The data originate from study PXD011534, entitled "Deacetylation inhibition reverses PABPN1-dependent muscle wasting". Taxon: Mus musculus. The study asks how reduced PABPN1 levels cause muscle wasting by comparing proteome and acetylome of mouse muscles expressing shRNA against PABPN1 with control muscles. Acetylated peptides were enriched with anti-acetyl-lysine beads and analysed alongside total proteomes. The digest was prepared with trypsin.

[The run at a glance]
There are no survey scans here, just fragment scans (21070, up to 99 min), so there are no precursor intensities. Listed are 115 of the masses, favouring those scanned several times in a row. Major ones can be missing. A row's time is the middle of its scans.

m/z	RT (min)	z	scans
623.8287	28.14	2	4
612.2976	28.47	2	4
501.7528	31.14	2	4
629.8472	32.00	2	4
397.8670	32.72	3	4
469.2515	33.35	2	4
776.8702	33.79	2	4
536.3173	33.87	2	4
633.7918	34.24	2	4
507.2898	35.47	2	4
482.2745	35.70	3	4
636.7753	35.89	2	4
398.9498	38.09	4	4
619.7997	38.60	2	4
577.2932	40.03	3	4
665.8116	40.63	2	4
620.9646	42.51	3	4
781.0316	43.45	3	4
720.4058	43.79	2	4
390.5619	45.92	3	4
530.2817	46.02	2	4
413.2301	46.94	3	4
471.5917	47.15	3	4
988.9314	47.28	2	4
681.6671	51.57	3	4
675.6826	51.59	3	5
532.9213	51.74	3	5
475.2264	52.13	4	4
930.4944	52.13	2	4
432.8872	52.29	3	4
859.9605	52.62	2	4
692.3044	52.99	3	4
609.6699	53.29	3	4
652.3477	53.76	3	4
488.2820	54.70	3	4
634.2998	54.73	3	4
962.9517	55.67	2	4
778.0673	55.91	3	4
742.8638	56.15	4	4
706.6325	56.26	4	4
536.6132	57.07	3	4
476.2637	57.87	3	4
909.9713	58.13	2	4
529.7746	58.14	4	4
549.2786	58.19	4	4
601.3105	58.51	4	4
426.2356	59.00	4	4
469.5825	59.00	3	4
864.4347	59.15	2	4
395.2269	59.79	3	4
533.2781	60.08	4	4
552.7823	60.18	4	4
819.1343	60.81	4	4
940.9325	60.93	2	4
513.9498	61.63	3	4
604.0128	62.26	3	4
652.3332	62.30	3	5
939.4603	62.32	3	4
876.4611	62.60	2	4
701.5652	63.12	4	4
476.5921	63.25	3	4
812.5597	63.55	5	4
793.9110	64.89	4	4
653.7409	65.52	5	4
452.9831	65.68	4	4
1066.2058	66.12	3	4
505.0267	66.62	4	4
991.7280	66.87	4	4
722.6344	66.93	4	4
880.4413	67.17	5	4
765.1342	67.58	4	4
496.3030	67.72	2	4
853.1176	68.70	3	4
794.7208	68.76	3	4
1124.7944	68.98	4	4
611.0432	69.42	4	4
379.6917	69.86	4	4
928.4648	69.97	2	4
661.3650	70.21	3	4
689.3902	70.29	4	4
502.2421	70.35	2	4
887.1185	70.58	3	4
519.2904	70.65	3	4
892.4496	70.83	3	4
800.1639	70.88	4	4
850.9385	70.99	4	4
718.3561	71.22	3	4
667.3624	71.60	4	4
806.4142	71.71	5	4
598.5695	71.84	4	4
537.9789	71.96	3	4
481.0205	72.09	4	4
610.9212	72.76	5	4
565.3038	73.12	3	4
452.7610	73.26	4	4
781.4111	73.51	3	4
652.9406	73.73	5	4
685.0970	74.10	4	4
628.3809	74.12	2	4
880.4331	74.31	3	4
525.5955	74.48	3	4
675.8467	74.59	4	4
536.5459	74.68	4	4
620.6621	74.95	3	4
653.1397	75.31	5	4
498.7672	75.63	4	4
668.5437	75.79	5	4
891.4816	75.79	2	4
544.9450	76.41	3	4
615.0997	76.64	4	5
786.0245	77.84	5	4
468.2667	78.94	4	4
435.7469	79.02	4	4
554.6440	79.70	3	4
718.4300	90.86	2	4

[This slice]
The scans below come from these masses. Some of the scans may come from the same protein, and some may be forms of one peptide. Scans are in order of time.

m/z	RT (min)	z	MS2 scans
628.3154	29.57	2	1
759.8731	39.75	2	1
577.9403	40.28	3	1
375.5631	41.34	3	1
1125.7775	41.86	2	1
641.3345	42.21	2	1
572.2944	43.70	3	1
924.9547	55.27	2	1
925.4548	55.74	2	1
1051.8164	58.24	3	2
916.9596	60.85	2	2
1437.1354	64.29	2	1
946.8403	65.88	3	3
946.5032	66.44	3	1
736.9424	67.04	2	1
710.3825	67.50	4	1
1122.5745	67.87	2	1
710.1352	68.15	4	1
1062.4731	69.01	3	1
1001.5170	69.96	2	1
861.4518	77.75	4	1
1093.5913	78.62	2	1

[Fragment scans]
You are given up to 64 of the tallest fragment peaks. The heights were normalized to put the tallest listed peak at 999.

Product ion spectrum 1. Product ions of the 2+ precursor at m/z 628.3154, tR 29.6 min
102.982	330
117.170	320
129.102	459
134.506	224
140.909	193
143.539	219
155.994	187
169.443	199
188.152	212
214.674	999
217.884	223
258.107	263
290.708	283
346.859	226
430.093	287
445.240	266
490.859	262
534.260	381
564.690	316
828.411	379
Assignment: no confident match

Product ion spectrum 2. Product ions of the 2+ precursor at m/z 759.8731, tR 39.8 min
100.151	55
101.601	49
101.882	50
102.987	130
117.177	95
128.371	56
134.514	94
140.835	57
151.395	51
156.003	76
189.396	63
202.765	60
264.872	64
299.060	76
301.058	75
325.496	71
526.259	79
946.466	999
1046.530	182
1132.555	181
Assignment: IGDTSVSYK(+42.01)YTSR
Confidence: 90%
Assigned peaks:
100.151	55	unassigned
101.601	49	unassigned
101.882	50	unassigned
102.987	130	unassigned
117.177	95	unassigned
128.371	56	unassigned
134.514	94	unassigned
140.835	57	unassigned
151.395	51	unassigned
156.003	76	unassigned
189.396	63	unassigned
202.765	60	unassigned
264.872	64	unassigned
299.060	76	unassigned
301.058	75	unassigned
325.496	71	unassigned
526.259	79	y4
946.466	999	y7
1046.530	182	unassigned
1132.555	181	y9

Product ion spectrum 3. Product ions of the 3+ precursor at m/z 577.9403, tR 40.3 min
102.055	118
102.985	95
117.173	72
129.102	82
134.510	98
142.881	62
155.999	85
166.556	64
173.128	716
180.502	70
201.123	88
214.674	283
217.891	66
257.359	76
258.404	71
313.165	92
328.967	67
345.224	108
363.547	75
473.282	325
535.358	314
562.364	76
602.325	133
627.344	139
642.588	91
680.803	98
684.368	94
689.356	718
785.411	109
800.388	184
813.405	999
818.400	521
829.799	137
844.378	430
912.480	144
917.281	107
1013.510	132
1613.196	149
Assignment: TVK(+42.01)WC(+57.02)AVSEHENTK picked at isotope +1
Confidence: 60%
Assigned peaks:
102.055	118	imm(E)
102.985	95	unassigned
117.173	72	unassigned
129.102	82	y1-H2O
134.510	98	unassigned
142.881	62	unassigned
155.999	85	unassigned
166.556	64	unassigned
173.128	716	a2
180.502	70	unassigned
201.123	88	b2
214.674	283	unassigned
217.891	66	unassigned
257.359	76	unassigned
258.404	71	unassigned
313.165	92	unassigned
328.967	67	unassigned
345.224	108	unassigned
363.547	75	unassigned
473.282	325	unassigned
535.358	314	unassigned
562.364	76	unassigned
602.325	133	unassigned
627.344	139	unassigned
642.588	91	unassigned
680.803	98	y11 2+
684.368	94	unassigned
689.356	718	unassigned
785.411	109	unassigned
800.388	184	unassigned
813.405	999	unassigned
818.400	521	unassigned
829.799	137	unassigned
844.378	430	y7
912.480	144	unassigned
917.281	107	unassigned
1013.510	132	unassigned
1613.196	149	unassigned

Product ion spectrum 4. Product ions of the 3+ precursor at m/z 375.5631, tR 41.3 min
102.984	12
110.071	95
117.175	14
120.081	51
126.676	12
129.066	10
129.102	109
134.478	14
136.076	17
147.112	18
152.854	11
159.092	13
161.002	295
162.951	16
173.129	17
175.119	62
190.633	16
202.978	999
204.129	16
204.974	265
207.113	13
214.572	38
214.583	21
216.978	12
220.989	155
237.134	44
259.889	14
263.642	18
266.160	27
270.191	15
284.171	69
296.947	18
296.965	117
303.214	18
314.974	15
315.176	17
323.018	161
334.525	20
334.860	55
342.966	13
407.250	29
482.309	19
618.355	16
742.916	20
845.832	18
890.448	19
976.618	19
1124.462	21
Assignment: no confident match

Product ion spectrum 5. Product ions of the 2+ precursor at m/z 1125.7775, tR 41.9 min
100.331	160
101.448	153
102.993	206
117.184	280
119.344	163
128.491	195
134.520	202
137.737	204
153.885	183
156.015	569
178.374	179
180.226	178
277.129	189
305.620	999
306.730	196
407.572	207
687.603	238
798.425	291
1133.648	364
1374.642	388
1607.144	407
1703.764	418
Assignment: no peptide assigned

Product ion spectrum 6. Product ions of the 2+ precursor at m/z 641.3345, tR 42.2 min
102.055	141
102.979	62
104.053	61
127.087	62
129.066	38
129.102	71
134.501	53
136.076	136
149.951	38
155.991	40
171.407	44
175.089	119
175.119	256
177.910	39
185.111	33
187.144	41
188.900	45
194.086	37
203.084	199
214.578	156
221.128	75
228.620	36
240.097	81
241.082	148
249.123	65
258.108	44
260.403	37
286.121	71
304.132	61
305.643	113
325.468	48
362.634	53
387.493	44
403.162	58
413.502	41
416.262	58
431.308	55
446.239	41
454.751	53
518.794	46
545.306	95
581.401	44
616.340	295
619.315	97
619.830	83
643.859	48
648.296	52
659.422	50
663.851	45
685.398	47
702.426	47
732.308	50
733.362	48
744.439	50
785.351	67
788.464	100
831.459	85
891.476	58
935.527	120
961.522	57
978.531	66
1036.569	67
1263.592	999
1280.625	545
Assignment: MATFEIDKK(+43.01)R
Confidence: 30%
Competing matches: MATFEIDK(+43.01)KR (confidence 25%)
The fragments leave the site open.
Assigned peaks under the best match:
102.055	141	imm(E)
102.979	62	unassigned
104.053	61	imm(M)
127.087	62	unassigned
129.066	38	unassigned
129.102	71	unassigned
134.501	53	unassigned
136.076	136	unassigned
149.951	38	unassigned
155.991	40	unassigned
171.407	44	unassigned
175.089	119	a2
175.119	256	y1
177.910	39	unassigned
185.111	33	unassigned
187.144	41	unassigned
188.900	45	unassigned
194.086	37	unassigned
203.084	199	b2
214.578	156	unassigned
221.128	75	unassigned
228.620	36	unassigned
240.097	81	unassigned
241.082	148	unassigned
249.123	65	unassigned
258.108	44	unassigned
260.403	37	unassigned
286.121	71	b3-H2O
304.132	61	b3
305.643	113	unassigned
325.468	48	unassigned
362.634	53	unassigned
387.493	44	unassigned
403.162	58	unassigned
413.502	41	unassigned
416.262	58	unassigned
431.308	55	unassigned
446.239	41	unassigned
454.751	53	unassigned
518.794	46	unassigned
545.306	95	unassigned
581.401	44	unassigned
616.340	295	unassigned
619.315	97	unassigned
619.830	83	unassigned
643.859	48	unassigned
648.296	52	unassigned
659.422	50	unassigned
663.851	45	unassigned
685.398	47	y5-NH3
702.426	47	y5
732.308	50	unassigned
733.362	48	unassigned
744.439	50	unassigned
785.351	67	unassigned
788.464	100	unassigned
831.459	85	y6
891.476	58	unassigned
935.527	120	unassigned
961.522	57	unassigned
978.531	66	y7
1036.569	67	unassigned
1263.592	999	unassigned
1280.625	545	unassigned

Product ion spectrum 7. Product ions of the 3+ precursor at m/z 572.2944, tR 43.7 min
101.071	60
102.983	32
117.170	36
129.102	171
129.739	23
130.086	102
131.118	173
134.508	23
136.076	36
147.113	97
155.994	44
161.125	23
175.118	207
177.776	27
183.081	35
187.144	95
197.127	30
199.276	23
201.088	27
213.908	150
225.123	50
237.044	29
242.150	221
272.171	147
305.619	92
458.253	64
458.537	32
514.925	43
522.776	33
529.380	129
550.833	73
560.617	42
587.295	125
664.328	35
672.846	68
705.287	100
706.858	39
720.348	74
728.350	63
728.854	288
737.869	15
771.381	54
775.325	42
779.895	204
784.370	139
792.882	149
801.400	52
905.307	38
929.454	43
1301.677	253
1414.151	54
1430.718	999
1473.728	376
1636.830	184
Assignment: LQEK(+43.01)EELRELNDR
Confidence: 90%
Assigned peaks:
101.071	60	imm(Q)
102.983	32	unassigned
117.170	36	unassigned
129.102	171	unassigned
129.739	23	unassigned
130.086	102	unassigned
131.118	173	unassigned
134.508	23	unassigned
136.076	36	unassigned
147.113	97	unassigned
155.994	44	unassigned
161.125	23	unassigned
175.118	207	y1
177.776	27	unassigned
183.081	35	unassigned
187.144	95	unassigned
197.127	30	unassigned
199.276	23	unassigned
201.088	27	unassigned
213.908	150	unassigned
225.123	50	b2-NH3
237.044	29	unassigned
242.150	221	b2
272.171	147	unassigned
305.619	92	unassigned
458.253	64	y7 2+
458.537	32	unassigned
514.925	43	unassigned
522.776	33	y8 2+
529.380	129	unassigned
550.833	73	unassigned
560.617	42	unassigned
587.295	125	y9 2+
664.328	35	y10-NH3 2+
672.846	68	y10 2+
705.287	100	unassigned
706.858	39	unassigned
720.348	74	unassigned
728.350	63	unassigned
728.854	288	y11-NH3 2+
737.869	15	unassigned
771.381	54	unassigned
775.325	42	unassigned
779.895	204	unassigned
784.370	139	unassigned
792.882	149	y12-NH3 2+
801.400	52	y12 2+
905.307	38	unassigned
929.454	43	unassigned
1301.677	253	unassigned
1414.151	54	unassigned
1430.718	999	unassigned
1473.728	376	y11
1636.830	184	unassigned

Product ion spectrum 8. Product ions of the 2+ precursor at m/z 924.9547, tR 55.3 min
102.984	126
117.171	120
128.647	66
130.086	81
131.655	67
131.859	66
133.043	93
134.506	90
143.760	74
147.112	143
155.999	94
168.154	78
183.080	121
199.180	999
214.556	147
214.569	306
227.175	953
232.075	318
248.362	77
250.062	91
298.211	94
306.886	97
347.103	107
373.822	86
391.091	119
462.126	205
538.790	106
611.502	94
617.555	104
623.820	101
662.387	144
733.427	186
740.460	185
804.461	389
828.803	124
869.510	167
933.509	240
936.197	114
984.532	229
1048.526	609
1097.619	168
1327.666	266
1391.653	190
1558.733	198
Assignment: ILAC(+57.02)DDLDEAAK(+42.01)M(+15.99)VVK
Confidence: 99%
Assigned peaks:
102.984	126	unassigned
117.171	120	unassigned
128.647	66	unassigned
130.086	81	y1-NH3
131.655	67	unassigned
131.859	66	unassigned
133.043	93	imm(C(cam))
134.506	90	unassigned
143.760	74	unassigned
147.112	143	y1
155.999	94	unassigned
168.154	78	unassigned
183.080	121	unassigned
199.180	999	a2
214.556	147	unassigned
214.569	306	unassigned
227.175	953	b2
232.075	318	internal AC(+57.02)
248.362	77	unassigned
250.062	91	unassigned
298.211	94	b3
306.886	97	unassigned
347.103	107	internal AC(+57.02)D
373.822	86	unassigned
391.091	119	internal C(+57.02)DD
462.126	205	internal AC(+57.02)DD
538.790	106	unassigned
611.502	94	unassigned
617.555	104	unassigned
623.820	101	unassigned
662.387	144	y5
733.427	186	y6
740.460	185	y7-CH4SO
804.461	389	y7
828.803	124	unassigned
869.510	167	y8-CH4SO
933.509	240	y8
936.197	114	unassigned
984.532	229	y9-CH4SO
1048.526	609	y9
1097.619	168	y10-CH4SO
1327.666	266	y12-CH4SO
1391.653	190	y12
1558.733	198	y14-CH4SO

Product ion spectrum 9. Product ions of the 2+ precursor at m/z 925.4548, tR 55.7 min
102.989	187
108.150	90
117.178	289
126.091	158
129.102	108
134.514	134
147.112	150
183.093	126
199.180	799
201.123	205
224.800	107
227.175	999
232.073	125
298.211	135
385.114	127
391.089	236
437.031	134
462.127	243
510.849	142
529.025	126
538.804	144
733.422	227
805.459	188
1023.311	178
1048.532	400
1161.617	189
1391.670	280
Assignment: ILAC(+57.02)DDLDEAAK(+42.01)M(+15.99)VVK picked at isotope +1
Confidence: 90%
Assigned peaks:
102.989	187	unassigned
108.150	90	unassigned
117.178	289	unassigned
126.091	158	imm(K(ac)-NH3)
129.102	108	y1-H2O
134.514	134	unassigned
147.112	150	y1
183.093	126	unassigned
199.180	799	a2
201.123	205	unassigned
224.800	107	unassigned
227.175	999	b2
232.073	125	internal AC(+57.02)
298.211	135	b3
385.114	127	unassigned
391.089	236	internal C(+57.02)DD
437.031	134	unassigned
462.127	243	internal AC(+57.02)DD
510.849	142	unassigned
529.025	126	unassigned
538.804	144	unassigned
733.422	227	y6
805.459	188	unassigned
1023.311	178	unassigned
1048.532	400	y9
1161.617	189	y10
1391.670	280	y12

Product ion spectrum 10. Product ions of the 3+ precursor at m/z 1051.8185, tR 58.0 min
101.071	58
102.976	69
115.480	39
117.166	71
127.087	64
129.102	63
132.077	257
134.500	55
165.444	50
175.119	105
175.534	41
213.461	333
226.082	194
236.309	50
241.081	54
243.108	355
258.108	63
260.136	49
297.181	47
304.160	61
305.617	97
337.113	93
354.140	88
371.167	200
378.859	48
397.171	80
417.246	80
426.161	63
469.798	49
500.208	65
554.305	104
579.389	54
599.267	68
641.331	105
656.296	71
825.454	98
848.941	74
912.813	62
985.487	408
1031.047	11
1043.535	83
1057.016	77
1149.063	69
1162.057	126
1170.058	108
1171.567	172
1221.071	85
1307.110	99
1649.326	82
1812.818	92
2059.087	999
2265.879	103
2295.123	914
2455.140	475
Assignment: NQQEGVC(+57.02)PEGSIDNSPVK(+42.01)WC(+57.02)ALSHLER picked at isotope +1
Confidence: 80%
Competing matches: NQQEGVC(+57.02)PEGSIDN(+0.98)SPVK(+42.01)WC(+57.02)ALSHLER (confidence 10%)
The extra dalton could be deamidation or an isotope peak.
Assigned peaks under the best match:
101.071	58	imm(Q)
102.976	69	unassigned
115.480	39	unassigned
117.166	71	unassigned
127.087	64	unassigned
129.102	63	unassigned
132.077	257	unassigned
134.500	55	unassigned
165.444	50	unassigned
175.119	105	y1
175.534	41	unassigned
213.461	333	unassigned
226.082	194	b2-NH3
236.309	50	unassigned
241.081	54	unassigned
243.108	355	b2
258.108	63	unassigned
260.136	49	unassigned
297.181	47	unassigned
304.160	61	y2
305.617	97	unassigned
337.113	93	unassigned
354.140	88	b3-NH3
371.167	200	b3
378.859	48	unassigned
397.171	80	unassigned
417.246	80	y3
426.161	63	unassigned
469.798	49	unassigned
500.208	65	b4
554.305	104	y4
579.389	54	unassigned
599.267	68	internal PEGSID
641.331	105	y5
656.296	71	b6
825.454	98	y7
848.941	74	unassigned
912.813	62	unassigned
985.487	408	y8
1031.047	11	unassigned
1043.535	83	unassigned
1057.016	77	unassigned
1149.063	69	unassigned
1162.057	126	unassigned
1170.058	108	unassigned
1171.567	172	y9
1221.071	85	unassigned
1307.110	99	unassigned
1649.326	82	unassigned
1812.818	92	unassigned
2059.087	999	unassigned
2265.879	103	unassigned
2295.123	914	unassigned
2455.140	475	unassigned

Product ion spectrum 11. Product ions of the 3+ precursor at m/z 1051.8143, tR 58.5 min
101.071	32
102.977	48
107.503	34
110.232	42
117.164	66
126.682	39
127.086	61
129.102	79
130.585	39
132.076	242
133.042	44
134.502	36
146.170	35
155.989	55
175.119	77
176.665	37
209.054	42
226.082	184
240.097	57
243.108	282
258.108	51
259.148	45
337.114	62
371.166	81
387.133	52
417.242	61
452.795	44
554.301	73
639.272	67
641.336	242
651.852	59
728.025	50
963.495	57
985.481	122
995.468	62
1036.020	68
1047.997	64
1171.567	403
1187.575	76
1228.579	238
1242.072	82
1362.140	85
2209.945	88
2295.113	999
Assignment: NQQEGVC(+57.02)PEGSIDN(+0.98)SPVK(+42.01)WC(+57.02)ALSHLER
Confidence: 70%
Competing matches: NQQEGVC(+57.02)PEGSIDNSPVK(+42.01)WC(+57.02)ALSHLER picked at isotope +1 (confidence 20%)
The extra dalton could be deamidation or an isotope peak.
Assigned peaks under the best match:
101.071	32	imm(Q)
102.977	48	unassigned
107.503	34	unassigned
110.232	42	unassigned
117.164	66	unassigned
126.682	39	unassigned
127.086	61	unassigned
129.102	79	unassigned
130.585	39	unassigned
132.076	242	unassigned
133.042	44	imm(C(cam))
134.502	36	unassigned
146.170	35	unassigned
155.989	55	unassigned
175.119	77	y1
176.665	37	unassigned
209.054	42	unassigned
226.082	184	b2-NH3
240.097	57	unassigned
243.108	282	b2
258.108	51	unassigned
259.148	45	unassigned
337.114	62	unassigned
371.166	81	b3
387.133	52	internal C(+57.02)PE
417.242	61	y3
452.795	44	unassigned
554.301	73	y4
639.272	67	b6-NH3
641.336	242	y5
651.852	59	unassigned
728.025	50	unassigned
963.495	57	unassigned
985.481	122	y8
995.468	62	unassigned
1036.020	68	unassigned
1047.997	64	y18-NH3 2+
1171.567	403	y9
1187.575	76	unassigned
1228.579	238	unassigned
1242.072	82	unassigned
1362.140	85	unassigned
2209.945	88	unassigned
2295.113	999	unassigned

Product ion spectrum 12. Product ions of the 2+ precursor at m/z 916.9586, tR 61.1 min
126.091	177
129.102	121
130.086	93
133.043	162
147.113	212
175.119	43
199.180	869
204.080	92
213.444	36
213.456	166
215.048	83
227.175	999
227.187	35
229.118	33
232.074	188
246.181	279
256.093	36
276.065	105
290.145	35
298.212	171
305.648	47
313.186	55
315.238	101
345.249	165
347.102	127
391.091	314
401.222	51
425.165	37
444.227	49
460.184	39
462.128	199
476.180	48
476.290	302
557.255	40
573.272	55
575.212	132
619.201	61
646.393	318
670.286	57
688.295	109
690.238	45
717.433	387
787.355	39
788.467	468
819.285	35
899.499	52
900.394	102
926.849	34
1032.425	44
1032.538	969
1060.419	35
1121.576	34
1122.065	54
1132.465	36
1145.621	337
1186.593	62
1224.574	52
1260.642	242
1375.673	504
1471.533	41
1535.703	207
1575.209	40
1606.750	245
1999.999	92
Against scan 8, this peptide measures about 15.99 Da lighter. The peaks in common include scan 8's b2, b3 and y1. Shifted by that mass: that scan's y5 to 646.393, y6 to 717.433, y7 to 788.467, y9 to 1032.538, y12 to 1375.673.
Assignment: ILAC(+57.02)DDLDEAAK(+42.01)MVVK
Confidence: 99%
Assigned peaks:
126.091	177	imm(K(ac)-NH3)
129.102	121	y1-H2O
130.086	93	y1-NH3
133.043	162	imm(C(cam))
147.113	212	y1
175.119	43	unassigned
199.180	869	a2
204.080	92	internal AC(+57.02)-CO
213.444	36	unassigned
213.456	166	unassigned
215.048	83	unassigned
227.175	999	b2
227.187	35	unassigned
229.118	33	internal DL
232.074	188	internal AC(+57.02)
246.181	279	y2
256.093	36	unassigned
276.065	105	internal C(+57.02)D
290.145	35	unassigned
298.212	171	b3
305.648	47	unassigned
313.186	55	internal AAK(+42.01)
315.238	101	unassigned
345.249	165	y3
347.102	127	internal AC(+57.02)D
391.091	314	internal C(+57.02)DD
401.222	51	internal K(+42.01)MV
425.165	37	unassigned
444.227	49	internal AAK(+42.01)M
460.184	39	internal LAC(+57.02)D
462.128	199	internal AC(+57.02)DD
476.180	48	unassigned
476.290	302	y4
557.255	40	unassigned
573.272	55	b5
575.212	132	unassigned
619.201	61	unassigned
646.393	318	y5
670.286	57	b6-H2O
688.295	109	b6
690.238	45	unassigned
717.433	387	y6
787.355	39	unassigned
788.467	468	y7
819.285	35	unassigned
899.499	52	y8-H2O
900.394	102	unassigned
926.849	34	unassigned
1032.425	44	unassigned
1032.538	969	y9
1060.419	35	unassigned
1121.576	34	unassigned
1122.065	54	unassigned
1132.465	36	unassigned
1145.621	337	y10
1186.593	62	unassigned
1224.574	52	unassigned
1260.642	242	y11
1375.673	504	y12
1471.533	41	unassigned
1535.703	207	y13
1575.209	40	unassigned
1606.750	245	y14
1999.999	92	unassigned

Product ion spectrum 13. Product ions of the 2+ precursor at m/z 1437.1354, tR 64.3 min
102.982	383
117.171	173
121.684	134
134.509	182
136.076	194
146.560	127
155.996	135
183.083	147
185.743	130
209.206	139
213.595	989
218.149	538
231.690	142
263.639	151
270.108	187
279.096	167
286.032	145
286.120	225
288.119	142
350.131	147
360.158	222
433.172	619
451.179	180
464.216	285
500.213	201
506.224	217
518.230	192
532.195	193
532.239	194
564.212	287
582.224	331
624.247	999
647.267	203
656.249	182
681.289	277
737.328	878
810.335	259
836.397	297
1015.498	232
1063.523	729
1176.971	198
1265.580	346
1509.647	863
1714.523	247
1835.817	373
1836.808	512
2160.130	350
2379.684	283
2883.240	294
Assignment: YDATMVEINPMVEDSDGK(+42.01)VLC(+57.02)MDAK
Confidence: 99%
Assigned peaks:
102.982	383	unassigned
117.171	173	unassigned
121.684	134	unassigned
134.509	182	unassigned
136.076	194	imm(Y)
146.560	127	unassigned
155.996	135	unassigned
183.083	147	unassigned
185.743	130	unassigned
209.206	139	unassigned
213.595	989	unassigned
218.149	538	y2
231.690	142	unassigned
263.639	151	unassigned
270.108	187	internal DAT-H2O
279.096	167	b2
286.032	145	unassigned
286.120	225	unassigned
288.119	142	internal DAT
350.131	147	b3
360.158	222	internal MVE
433.172	619	b4-H2O
451.179	180	b4
464.216	285	y4
500.213	201	unassigned
506.224	217	unassigned
518.230	192	unassigned
532.195	193	unassigned
532.239	194	unassigned
564.212	287	b5-H2O
582.224	331	b5
624.247	999	y5
647.267	203	unassigned
656.249	182	unassigned
681.289	277	b6
737.328	878	y6
810.335	259	b7
836.397	297	y7
1015.498	232	unassigned
1063.523	729	y9
1176.971	198	unassigned
1265.580	346	y11
1509.647	863	y13
1714.523	247	unassigned
1835.817	373	unassigned
1836.808	512	y16
2160.130	350	unassigned
2379.684	283	unassigned
2883.240	294	unassigned

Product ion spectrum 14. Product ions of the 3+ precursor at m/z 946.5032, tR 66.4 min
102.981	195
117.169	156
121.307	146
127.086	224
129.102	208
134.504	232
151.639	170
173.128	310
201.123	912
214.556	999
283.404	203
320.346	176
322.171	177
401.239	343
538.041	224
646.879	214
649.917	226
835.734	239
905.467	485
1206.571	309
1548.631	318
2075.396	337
Assignment: SLVTLDGGK(+42.01)LIHVQKWN(+0.98)GQETTLTR
Confidence: 60%
Assigned peaks:
102.981	195	unassigned
117.169	156	unassigned
121.307	146	unassigned
127.086	224	unassigned
129.102	208	unassigned
134.504	232	unassigned
151.639	170	unassigned
173.128	310	a2
201.123	912	b2
214.556	999	unassigned
283.404	203	unassigned
320.346	176	unassigned
322.171	177	unassigned
401.239	343	b4
538.041	224	unassigned
646.879	214	unassigned
649.917	226	unassigned
835.734	239	unassigned
905.467	485	y8
1206.571	309	y10
1548.631	318	unassigned
2075.396	337	unassigned

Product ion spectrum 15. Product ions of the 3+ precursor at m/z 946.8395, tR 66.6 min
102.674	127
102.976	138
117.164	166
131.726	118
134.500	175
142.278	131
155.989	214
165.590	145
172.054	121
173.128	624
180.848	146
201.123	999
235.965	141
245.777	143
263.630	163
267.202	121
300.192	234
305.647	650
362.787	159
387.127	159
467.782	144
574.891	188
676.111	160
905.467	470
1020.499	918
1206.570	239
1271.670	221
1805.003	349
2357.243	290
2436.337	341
Assignment: SLVTLDGGK(+42.01)LIHVQKWN(+0.98)GQETTLTR picked at isotope +1
Confidence: 60%
Assigned peaks:
102.674	127	unassigned
102.976	138	unassigned
117.164	166	unassigned
131.726	118	unassigned
134.500	175	unassigned
142.278	131	unassigned
155.989	214	unassigned
165.590	145	unassigned
172.054	121	unassigned
173.128	624	a2
180.848	146	unassigned
201.123	999	b2
235.965	141	unassigned
245.777	143	unassigned
263.630	163	unassigned
267.202	121	unassigned
300.192	234	b3
305.647	650	unassigned
362.787	159	unassigned
387.127	159	unassigned
467.782	144	unassigned
574.891	188	unassigned
676.111	160	unassigned
905.467	470	y8
1020.499	918	y9
1206.570	239	y10
1271.670	221	unassigned
1805.003	349	unassigned
2357.243	290	unassigned
2436.337	341	unassigned

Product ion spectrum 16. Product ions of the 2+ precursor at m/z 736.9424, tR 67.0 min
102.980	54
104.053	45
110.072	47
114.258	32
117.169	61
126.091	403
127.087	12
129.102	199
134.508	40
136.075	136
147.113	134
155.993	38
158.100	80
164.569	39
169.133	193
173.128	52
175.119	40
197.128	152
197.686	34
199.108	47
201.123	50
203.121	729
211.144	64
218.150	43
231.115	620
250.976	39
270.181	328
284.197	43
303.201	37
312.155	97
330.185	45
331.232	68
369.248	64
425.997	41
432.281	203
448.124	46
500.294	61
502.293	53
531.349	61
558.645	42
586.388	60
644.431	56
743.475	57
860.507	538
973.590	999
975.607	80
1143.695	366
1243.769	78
Assignment: MVVK(+42.01)LSEIVTLAK
Confidence: 99%
Assigned peaks:
102.980	54	unassigned
104.053	45	imm(M)
110.072	47	unassigned
114.258	32	unassigned
117.169	61	unassigned
126.091	403	imm(K(ac)-NH3)
127.087	12	unassigned
129.102	199	y1-H2O
134.508	40	unassigned
136.075	136	unassigned
147.113	134	y1
155.993	38	unassigned
158.100	80	unassigned
164.569	39	unassigned
169.133	193	unassigned
173.128	52	unassigned
175.119	40	unassigned
197.128	152	unassigned
197.686	34	unassigned
199.108	47	unassigned
201.123	50	y2-NH3
203.121	729	a2
211.144	64	unassigned
218.150	43	y2
231.115	620	b2
250.976	39	unassigned
270.181	328	internal VK(+42.01)
284.197	43	internal K(+42.01)L
303.201	37	unassigned
312.155	97	unassigned
330.185	45	b3
331.232	68	y3
369.248	64	internal VVK(+42.01)
425.997	41	unassigned
432.281	203	y4
448.124	46	unassigned
500.294	61	b4
502.293	53	unassigned
531.349	61	y5
558.645	42	unassigned
586.388	60	unassigned
644.431	56	y6
743.475	57	unassigned
860.507	538	y8
973.590	999	y9
975.607	80	unassigned
1143.695	366	y10
1243.769	78	unassigned

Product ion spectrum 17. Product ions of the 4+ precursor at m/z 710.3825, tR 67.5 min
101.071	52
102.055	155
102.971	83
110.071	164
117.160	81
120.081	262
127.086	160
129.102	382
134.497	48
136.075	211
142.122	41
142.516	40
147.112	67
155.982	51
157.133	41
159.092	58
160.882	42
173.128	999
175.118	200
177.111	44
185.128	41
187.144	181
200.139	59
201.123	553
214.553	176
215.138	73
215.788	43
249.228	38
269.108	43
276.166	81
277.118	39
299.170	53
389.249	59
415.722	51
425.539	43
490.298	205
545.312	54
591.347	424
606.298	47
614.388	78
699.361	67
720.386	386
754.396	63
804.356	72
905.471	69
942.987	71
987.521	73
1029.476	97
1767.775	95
Assignment: SLVTLDGGK(+42.01)LIHVQKWN(+0.98)GQETTLTR picked at isotope +1
Confidence: 80%
Competing matches: SLVTLDGGK(+42.01)LIHVQ(+0.98)KWNGQETTLTR picked at isotope +1 (confidence 5%)
Assigned peaks under the best match:
101.071	52	imm(Q)
102.055	155	imm(E)
102.971	83	unassigned
110.071	164	imm(H)
117.160	81	unassigned
120.081	262	unassigned
127.086	160	unassigned
129.102	382	unassigned
134.497	48	unassigned
136.075	211	unassigned
142.122	41	unassigned
142.516	40	unassigned
147.112	67	unassigned
155.982	51	unassigned
157.133	41	unassigned
159.092	58	imm(W)
160.882	42	unassigned
173.128	999	a2
175.118	200	y1
177.111	44	unassigned
185.128	41	unassigned
187.144	181	internal TL-CO
200.139	59	unassigned
201.123	553	b2
214.553	176	unassigned
215.138	73	internal TL
215.788	43	unassigned
249.228	38	unassigned
269.108	43	unassigned
276.166	81	y2
277.118	39	unassigned
299.170	53	unassigned
389.249	59	y3
415.722	51	y7-H2O 2+
425.539	43	unassigned
490.298	205	y4
545.312	54	unassigned
591.347	424	y5
606.298	47	unassigned
614.388	78	unassigned
699.361	67	unassigned
720.386	386	y6
754.396	63	unassigned
804.356	72	unassigned
905.471	69	y8
942.987	71	unassigned
987.521	73	unassigned
1029.476	97	unassigned
1767.775	95	unassigned

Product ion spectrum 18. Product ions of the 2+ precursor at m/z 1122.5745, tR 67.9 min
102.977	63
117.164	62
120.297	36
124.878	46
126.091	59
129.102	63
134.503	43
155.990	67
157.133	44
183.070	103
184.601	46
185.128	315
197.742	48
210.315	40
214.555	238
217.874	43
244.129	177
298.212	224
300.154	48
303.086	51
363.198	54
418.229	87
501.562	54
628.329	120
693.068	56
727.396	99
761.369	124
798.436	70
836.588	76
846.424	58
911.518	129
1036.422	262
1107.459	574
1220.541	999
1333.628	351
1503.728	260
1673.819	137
Assignment: ALIADSGLK(+42.01)ILAC(+57.02)DDLDEAAK
Confidence: 99%
Assigned peaks:
102.977	63	unassigned
117.164	62	unassigned
120.297	36	unassigned
124.878	46	unassigned
126.091	59	imm(K(ac)-NH3)
129.102	63	y1-H2O
134.503	43	unassigned
155.990	67	unassigned
157.133	44	a2
183.070	103	unassigned
184.601	46	unassigned
185.128	315	b2
197.742	48	unassigned
210.315	40	unassigned
214.555	238	unassigned
217.874	43	unassigned
244.129	177	unassigned
298.212	224	b3
300.154	48	internal IAD
303.086	51	unassigned
363.198	54	unassigned
418.229	87	y4
501.562	54	unassigned
628.329	120	b7
693.068	56	unassigned
727.396	99	unassigned
761.369	124	y7
798.436	70	unassigned
836.588	76	unassigned
846.424	58	unassigned
911.518	129	b9
1036.422	262	y9
1107.459	574	y10
1220.541	999	y11
1333.628	351	y12
1503.728	260	y13
1673.819	137	unassigned

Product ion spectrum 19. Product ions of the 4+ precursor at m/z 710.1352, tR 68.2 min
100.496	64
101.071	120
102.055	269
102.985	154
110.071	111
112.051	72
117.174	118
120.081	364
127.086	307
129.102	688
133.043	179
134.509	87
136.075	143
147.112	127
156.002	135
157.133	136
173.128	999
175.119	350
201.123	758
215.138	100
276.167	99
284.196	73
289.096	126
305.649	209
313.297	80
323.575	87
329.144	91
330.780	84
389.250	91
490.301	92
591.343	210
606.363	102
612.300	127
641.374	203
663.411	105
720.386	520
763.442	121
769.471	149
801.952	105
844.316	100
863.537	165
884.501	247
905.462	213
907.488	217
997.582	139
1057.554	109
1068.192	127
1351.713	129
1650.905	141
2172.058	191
Assignment: SLVTLDGGK(+42.01)LIHVQKWNGQETTLTR picked at isotope +1
Confidence: 40%
Competing matches: SLVTLDGGK(+42.01)LIHVQKWN(+0.98)GQETTLTR (confidence 25%); SLVTLDGGKLIHVQK(+42.01)WNGQETTLTR picked at isotope +1 (confidence 20%)
Assigned peaks under the best match:
100.496	64	unassigned
101.071	120	imm(Q)
102.055	269	imm(E)
102.985	154	unassigned
110.071	111	imm(H)
112.051	72	unassigned
117.174	118	unassigned
120.081	364	unassigned
127.086	307	unassigned
129.102	688	unassigned
133.043	179	unassigned
134.509	87	unassigned
136.075	143	unassigned
147.112	127	unassigned
156.002	135	unassigned
157.133	136	unassigned
173.128	999	a2
175.119	350	y1
201.123	758	b2
215.138	100	unassigned
276.167	99	y2
284.196	73	unassigned
289.096	126	unassigned
305.649	209	unassigned
313.297	80	unassigned
323.575	87	unassigned
329.144	91	unassigned
330.780	84	unassigned
389.250	91	y3
490.301	92	y4
591.343	210	y5
606.363	102	unassigned
612.300	127	unassigned
641.374	203	unassigned
663.411	105	unassigned
720.386	520	y6
763.442	121	unassigned
769.471	149	unassigned
801.952	105	unassigned
844.316	100	unassigned
863.537	165	unassigned
884.501	247	unassigned
905.462	213	y8
907.488	217	unassigned
997.582	139	unassigned
1057.554	109	unassigned
1068.192	127	unassigned
1351.713	129	unassigned
1650.905	141	unassigned
2172.058	191	unassigned

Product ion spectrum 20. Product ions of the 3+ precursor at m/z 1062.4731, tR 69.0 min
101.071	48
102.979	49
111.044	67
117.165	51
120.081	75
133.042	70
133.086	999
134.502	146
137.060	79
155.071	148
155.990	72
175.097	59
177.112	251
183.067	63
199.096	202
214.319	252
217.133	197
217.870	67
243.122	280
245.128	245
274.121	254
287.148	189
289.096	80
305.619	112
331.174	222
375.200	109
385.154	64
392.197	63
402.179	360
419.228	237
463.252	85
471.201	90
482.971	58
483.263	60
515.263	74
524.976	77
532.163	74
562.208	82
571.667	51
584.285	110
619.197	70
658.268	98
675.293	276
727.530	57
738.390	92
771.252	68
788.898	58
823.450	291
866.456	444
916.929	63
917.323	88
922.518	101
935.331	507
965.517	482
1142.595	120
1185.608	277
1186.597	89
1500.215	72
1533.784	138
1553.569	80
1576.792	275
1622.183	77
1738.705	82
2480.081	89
Assignment: LC(+57.02)QLC(+57.02)PGC(+57.02)GC(+57.02)SSTQPFFGYVGAFKC(+57.02)LK(+43.01)
Confidence: 30%
Competing matches: LC(+57.02)QLC(+57.02)PGC(+57.02)GC(+57.02)SSTQPFFGYVGAFK(+43.01)C(+57.02)LK (confidence 5%)
The fragments leave the site open.
Assigned peaks under the best match:
101.071	48	imm(Q)
102.979	49	unassigned
111.044	67	unassigned
117.165	51	unassigned
120.081	75	imm(F)
133.042	70	imm(C(cam))
133.086	999	unassigned
134.502	146	unassigned
137.060	79	unassigned
155.071	148	unassigned
155.990	72	unassigned
175.097	59	unassigned
177.112	251	unassigned
183.067	63	unassigned
199.096	202	unassigned
214.319	252	unassigned
217.133	197	unassigned
217.870	67	unassigned
243.122	280	unassigned
245.128	245	unassigned
274.121	254	b2
287.148	189	unassigned
289.096	80	unassigned
305.619	112	unassigned
331.174	222	unassigned
375.200	109	internal VGAF
385.154	64	b3-NH3
392.197	63	internal PFF
402.179	360	b3
419.228	237	unassigned
463.252	85	unassigned
471.201	90	unassigned
482.971	58	unassigned
483.263	60	y8 2+
515.263	74	b4
524.976	77	unassigned
532.163	74	internal PGC(+57.02)GC(+57.02)
562.208	82	internal C(+57.02)QLC(+57.02)
571.667	51	unassigned
584.285	110	unassigned
619.197	70	internal PGC(+57.02)GC(+57.02)S
658.268	98	b5-NH3
675.293	276	b5
727.530	57	unassigned
738.390	92	y5
771.252	68	unassigned
788.898	58	y13 2+
823.450	291	unassigned
866.456	444	y7
916.929	63	unassigned
917.323	88	unassigned
922.518	101	unassigned
935.331	507	unassigned
965.517	482	y8
1142.595	120	unassigned
1185.608	277	y10
1186.597	89	unassigned
1500.215	72	unassigned
1533.784	138	unassigned
1553.569	80	unassigned
1576.792	275	y13
1622.183	77	unassigned
1738.705	82	unassigned
2480.081	89	unassigned

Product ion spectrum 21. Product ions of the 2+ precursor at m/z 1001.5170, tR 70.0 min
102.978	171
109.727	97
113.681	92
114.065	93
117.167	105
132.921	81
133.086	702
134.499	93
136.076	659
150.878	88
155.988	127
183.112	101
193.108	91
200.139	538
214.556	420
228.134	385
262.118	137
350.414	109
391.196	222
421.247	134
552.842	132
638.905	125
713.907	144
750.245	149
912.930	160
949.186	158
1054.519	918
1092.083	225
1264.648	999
Assignment: NLYVTFPIPDLQQYYK
Confidence: 90%
Assigned peaks:
102.978	171	unassigned
109.727	97	unassigned
113.681	92	unassigned
114.065	93	unassigned
117.167	105	unassigned
132.921	81	unassigned
133.086	702	unassigned
134.499	93	unassigned
136.076	659	imm(Y)
150.878	88	unassigned
155.988	127	unassigned
183.112	101	unassigned
193.108	91	unassigned
200.139	538	a2
214.556	420	unassigned
228.134	385	b2
262.118	137	unassigned
350.414	109	unassigned
391.196	222	b3
421.247	134	unassigned
552.842	132	unassigned
638.905	125	unassigned
713.907	144	unassigned
750.245	149	unassigned
912.930	160	unassigned
949.186	158	unassigned
1054.519	918	y8
1092.083	225	unassigned
1264.648	999	y10

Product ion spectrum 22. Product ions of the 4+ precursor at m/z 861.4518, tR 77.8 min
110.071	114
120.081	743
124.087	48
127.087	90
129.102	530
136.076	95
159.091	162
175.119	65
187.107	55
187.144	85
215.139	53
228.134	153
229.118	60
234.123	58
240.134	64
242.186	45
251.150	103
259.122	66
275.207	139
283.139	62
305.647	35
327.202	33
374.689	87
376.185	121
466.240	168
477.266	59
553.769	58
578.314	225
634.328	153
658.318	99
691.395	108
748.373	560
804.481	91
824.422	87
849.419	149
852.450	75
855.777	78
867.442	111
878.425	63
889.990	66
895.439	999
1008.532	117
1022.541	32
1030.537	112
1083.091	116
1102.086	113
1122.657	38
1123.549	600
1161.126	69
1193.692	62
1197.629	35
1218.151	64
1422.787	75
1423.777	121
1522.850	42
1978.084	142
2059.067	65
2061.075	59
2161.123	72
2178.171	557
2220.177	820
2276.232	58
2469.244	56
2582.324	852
Assignment: LHGGTPANFLDVGGGATVQQVTEAFK(+43.01)LITSDKK
Confidence: 85%
Assigned peaks:
110.071	114	imm(H)
120.081	743	imm(F)
124.087	48	unassigned
127.087	90	unassigned
129.102	530	y1-H2O
136.076	95	unassigned
159.091	162	unassigned
175.119	65	unassigned
187.107	55	y3-NH3 2+
187.144	85	internal IT-CO
215.139	53	internal IT
228.134	153	internal VQ
229.118	60	internal LD
234.123	58	unassigned
240.134	64	unassigned
242.186	45	unassigned
251.150	103	b2
259.122	66	unassigned
275.207	139	y2
283.139	62	internal PAN
305.647	35	unassigned
327.202	33	unassigned
374.689	87	b8 2+
376.185	121	internal FLD
466.240	168	b5
477.266	59	y4
553.769	58	b11-NH3 2+
578.314	225	y5
634.328	153	b7
658.318	99	internal PANFLD
691.395	108	y6
748.373	560	b8
804.481	91	y7
824.422	87	unassigned
849.419	149	unassigned
852.450	75	unassigned
855.777	78	unassigned
867.442	111	a9
878.425	63	b9-NH3
889.990	66	y15 2+
895.439	999	b9
1008.532	117	b10
1022.541	32	unassigned
1030.537	112	unassigned
1083.091	116	unassigned
1102.086	113	y21-H2O 2+
1122.657	38	y9
1123.549	600	b11
1161.126	69	unassigned
1193.692	62	y10
1197.629	35	unassigned
1218.151	64	y23 2+
1422.787	75	unassigned
1423.777	121	y12
1522.850	42	y13
1978.084	142	unassigned
2059.067	65	unassigned
2061.075	59	unassigned
2161.123	72	unassigned
2178.171	557	unassigned
2220.177	820	unassigned
2276.232	58	unassigned
2469.244	56	unassigned
2582.324	852	unassigned

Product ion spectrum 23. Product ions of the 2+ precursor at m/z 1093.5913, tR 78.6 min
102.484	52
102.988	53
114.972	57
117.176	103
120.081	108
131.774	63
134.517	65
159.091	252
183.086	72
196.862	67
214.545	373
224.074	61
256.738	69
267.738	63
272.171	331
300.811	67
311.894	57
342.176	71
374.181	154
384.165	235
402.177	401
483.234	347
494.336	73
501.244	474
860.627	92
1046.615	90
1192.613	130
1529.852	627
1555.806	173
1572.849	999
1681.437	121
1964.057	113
Assignment: SAGWVIPIGLLFC(+57.02)K(+42.01)LSEPR picked at isotope +1
Confidence: 60%
Assigned peaks:
102.484	52	unassigned
102.988	53	unassigned
114.972	57	unassigned
117.176	103	unassigned
120.081	108	imm(F)
131.774	63	unassigned
134.517	65	unassigned
159.091	252	imm(W)
183.086	72	unassigned
196.862	67	unassigned
214.545	373	unassigned
224.074	61	unassigned
256.738	69	unassigned
267.738	63	unassigned
272.171	331	y2
300.811	67	unassigned
311.894	57	unassigned
342.176	71	unassigned
374.181	154	a4
384.165	235	b4-H2O
402.177	401	b4
483.234	347	b5-H2O
494.336	73	internal PIGLL
501.244	474	b5
860.627	92	unassigned
1046.615	90	unassigned
1192.613	130	unassigned
1529.852	627	unassigned
1555.806	173	unassigned
1572.849	999	unassigned
1681.437	121	unassigned
1964.057	113	unassigned

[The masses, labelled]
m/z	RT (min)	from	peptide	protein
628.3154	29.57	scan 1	unknown	-
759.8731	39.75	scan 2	IGDTSVSYK(+42.01)YTSR	Lmnb1
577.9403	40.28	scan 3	TVK(+42.01)WC(+57.02)AVSEHENTK picked at isotope +1 (uncertain)	Tf, if the peptide is right
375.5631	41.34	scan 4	unknown	-
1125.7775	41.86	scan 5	unknown	-
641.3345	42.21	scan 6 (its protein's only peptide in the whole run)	MATFEIDKK(+43.01)R (only a guess)	Ide, if the peptide is right (rests on one peptide)
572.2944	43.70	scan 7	LQEK(+43.01)EELRELNDR	Lmnb1 (or a close relative)
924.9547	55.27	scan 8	ILAC(+57.02)DDLDEAAK(+42.01)M(+15.99)VVK	Sucla2
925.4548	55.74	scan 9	ILAC(+57.02)DDLDEAAK(+42.01)M(+15.99)VVK picked at isotope +1	Sucla2
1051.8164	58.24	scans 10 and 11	NQQEGVC(+57.02)PEGSIDNSPVK(+42.01)WC(+57.02)ALSHLER picked at isotope +1 (uncertain)	Tf
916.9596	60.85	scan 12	ILAC(+57.02)DDLDEAAK(+42.01)MVVK	Sucla2
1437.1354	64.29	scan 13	YDATMVEINPMVEDSDGK(+42.01)VLC(+57.02)MDAK	Sucla2
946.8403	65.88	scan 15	SLVTLDGGK(+42.01)LIHVQKWN(+0.98)GQETTLTR picked at isotope +1 (uncertain)	Fabp3, if the peptide is right
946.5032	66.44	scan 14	SLVTLDGGK(+42.01)LIHVQKWN(+0.98)GQETTLTR (uncertain)	Fabp3, if the peptide is right
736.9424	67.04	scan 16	MVVK(+42.01)LSEIVTLAK	Sucla2
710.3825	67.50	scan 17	SLVTLDGGK(+42.01)LIHVQKWN(+0.98)GQETTLTR picked at isotope +1 (uncertain)	Fabp3
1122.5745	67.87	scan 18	ALIADSGLK(+42.01)ILAC(+57.02)DDLDEAAK	Sucla2
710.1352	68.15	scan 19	SLVTLDGGK(+42.01)LIHVQKWNGQETTLTR picked at isotope +1 (modification uncertain)	Fabp3
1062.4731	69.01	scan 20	LC(+57.02)QLC(+57.02)PGC(+57.02)GC(+57.02)SSTQPFFGYVGAFKC(+57.02)LK(+43.01) (only a guess)	Tf, if the peptide is right
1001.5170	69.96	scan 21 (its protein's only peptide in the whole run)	NLYVTFPIPDLQQYYK	Ide (rests on one peptide)
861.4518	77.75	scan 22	LHGGTPANFLDVGGGATVQQVTEAFK(+43.01)LITSDKK	Sucla2
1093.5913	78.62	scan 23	SAGWVIPIGLLFC(+57.02)K(+42.01)LSEPR picked at isotope +1 (uncertain)	Tf, if the peptide is right

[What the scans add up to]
- Scans 2 and 7: 2 peptides of Lamin-B1 (Lmnb1, P14733). These scans cover residues 31-43 and 476-488 of its 588 residues. 1 of the peptides could also come from a close relative.
- Scans 8, 9, 12, 13, 16, 18 and 22: 5 peptides of Succinate--CoA ligase [ADP-forming] subunit beta, mitochondrial (Sucla2, Q9Z2I9). These scans cover residues 250-274, 337-369 and 418-451 of its 463 residues.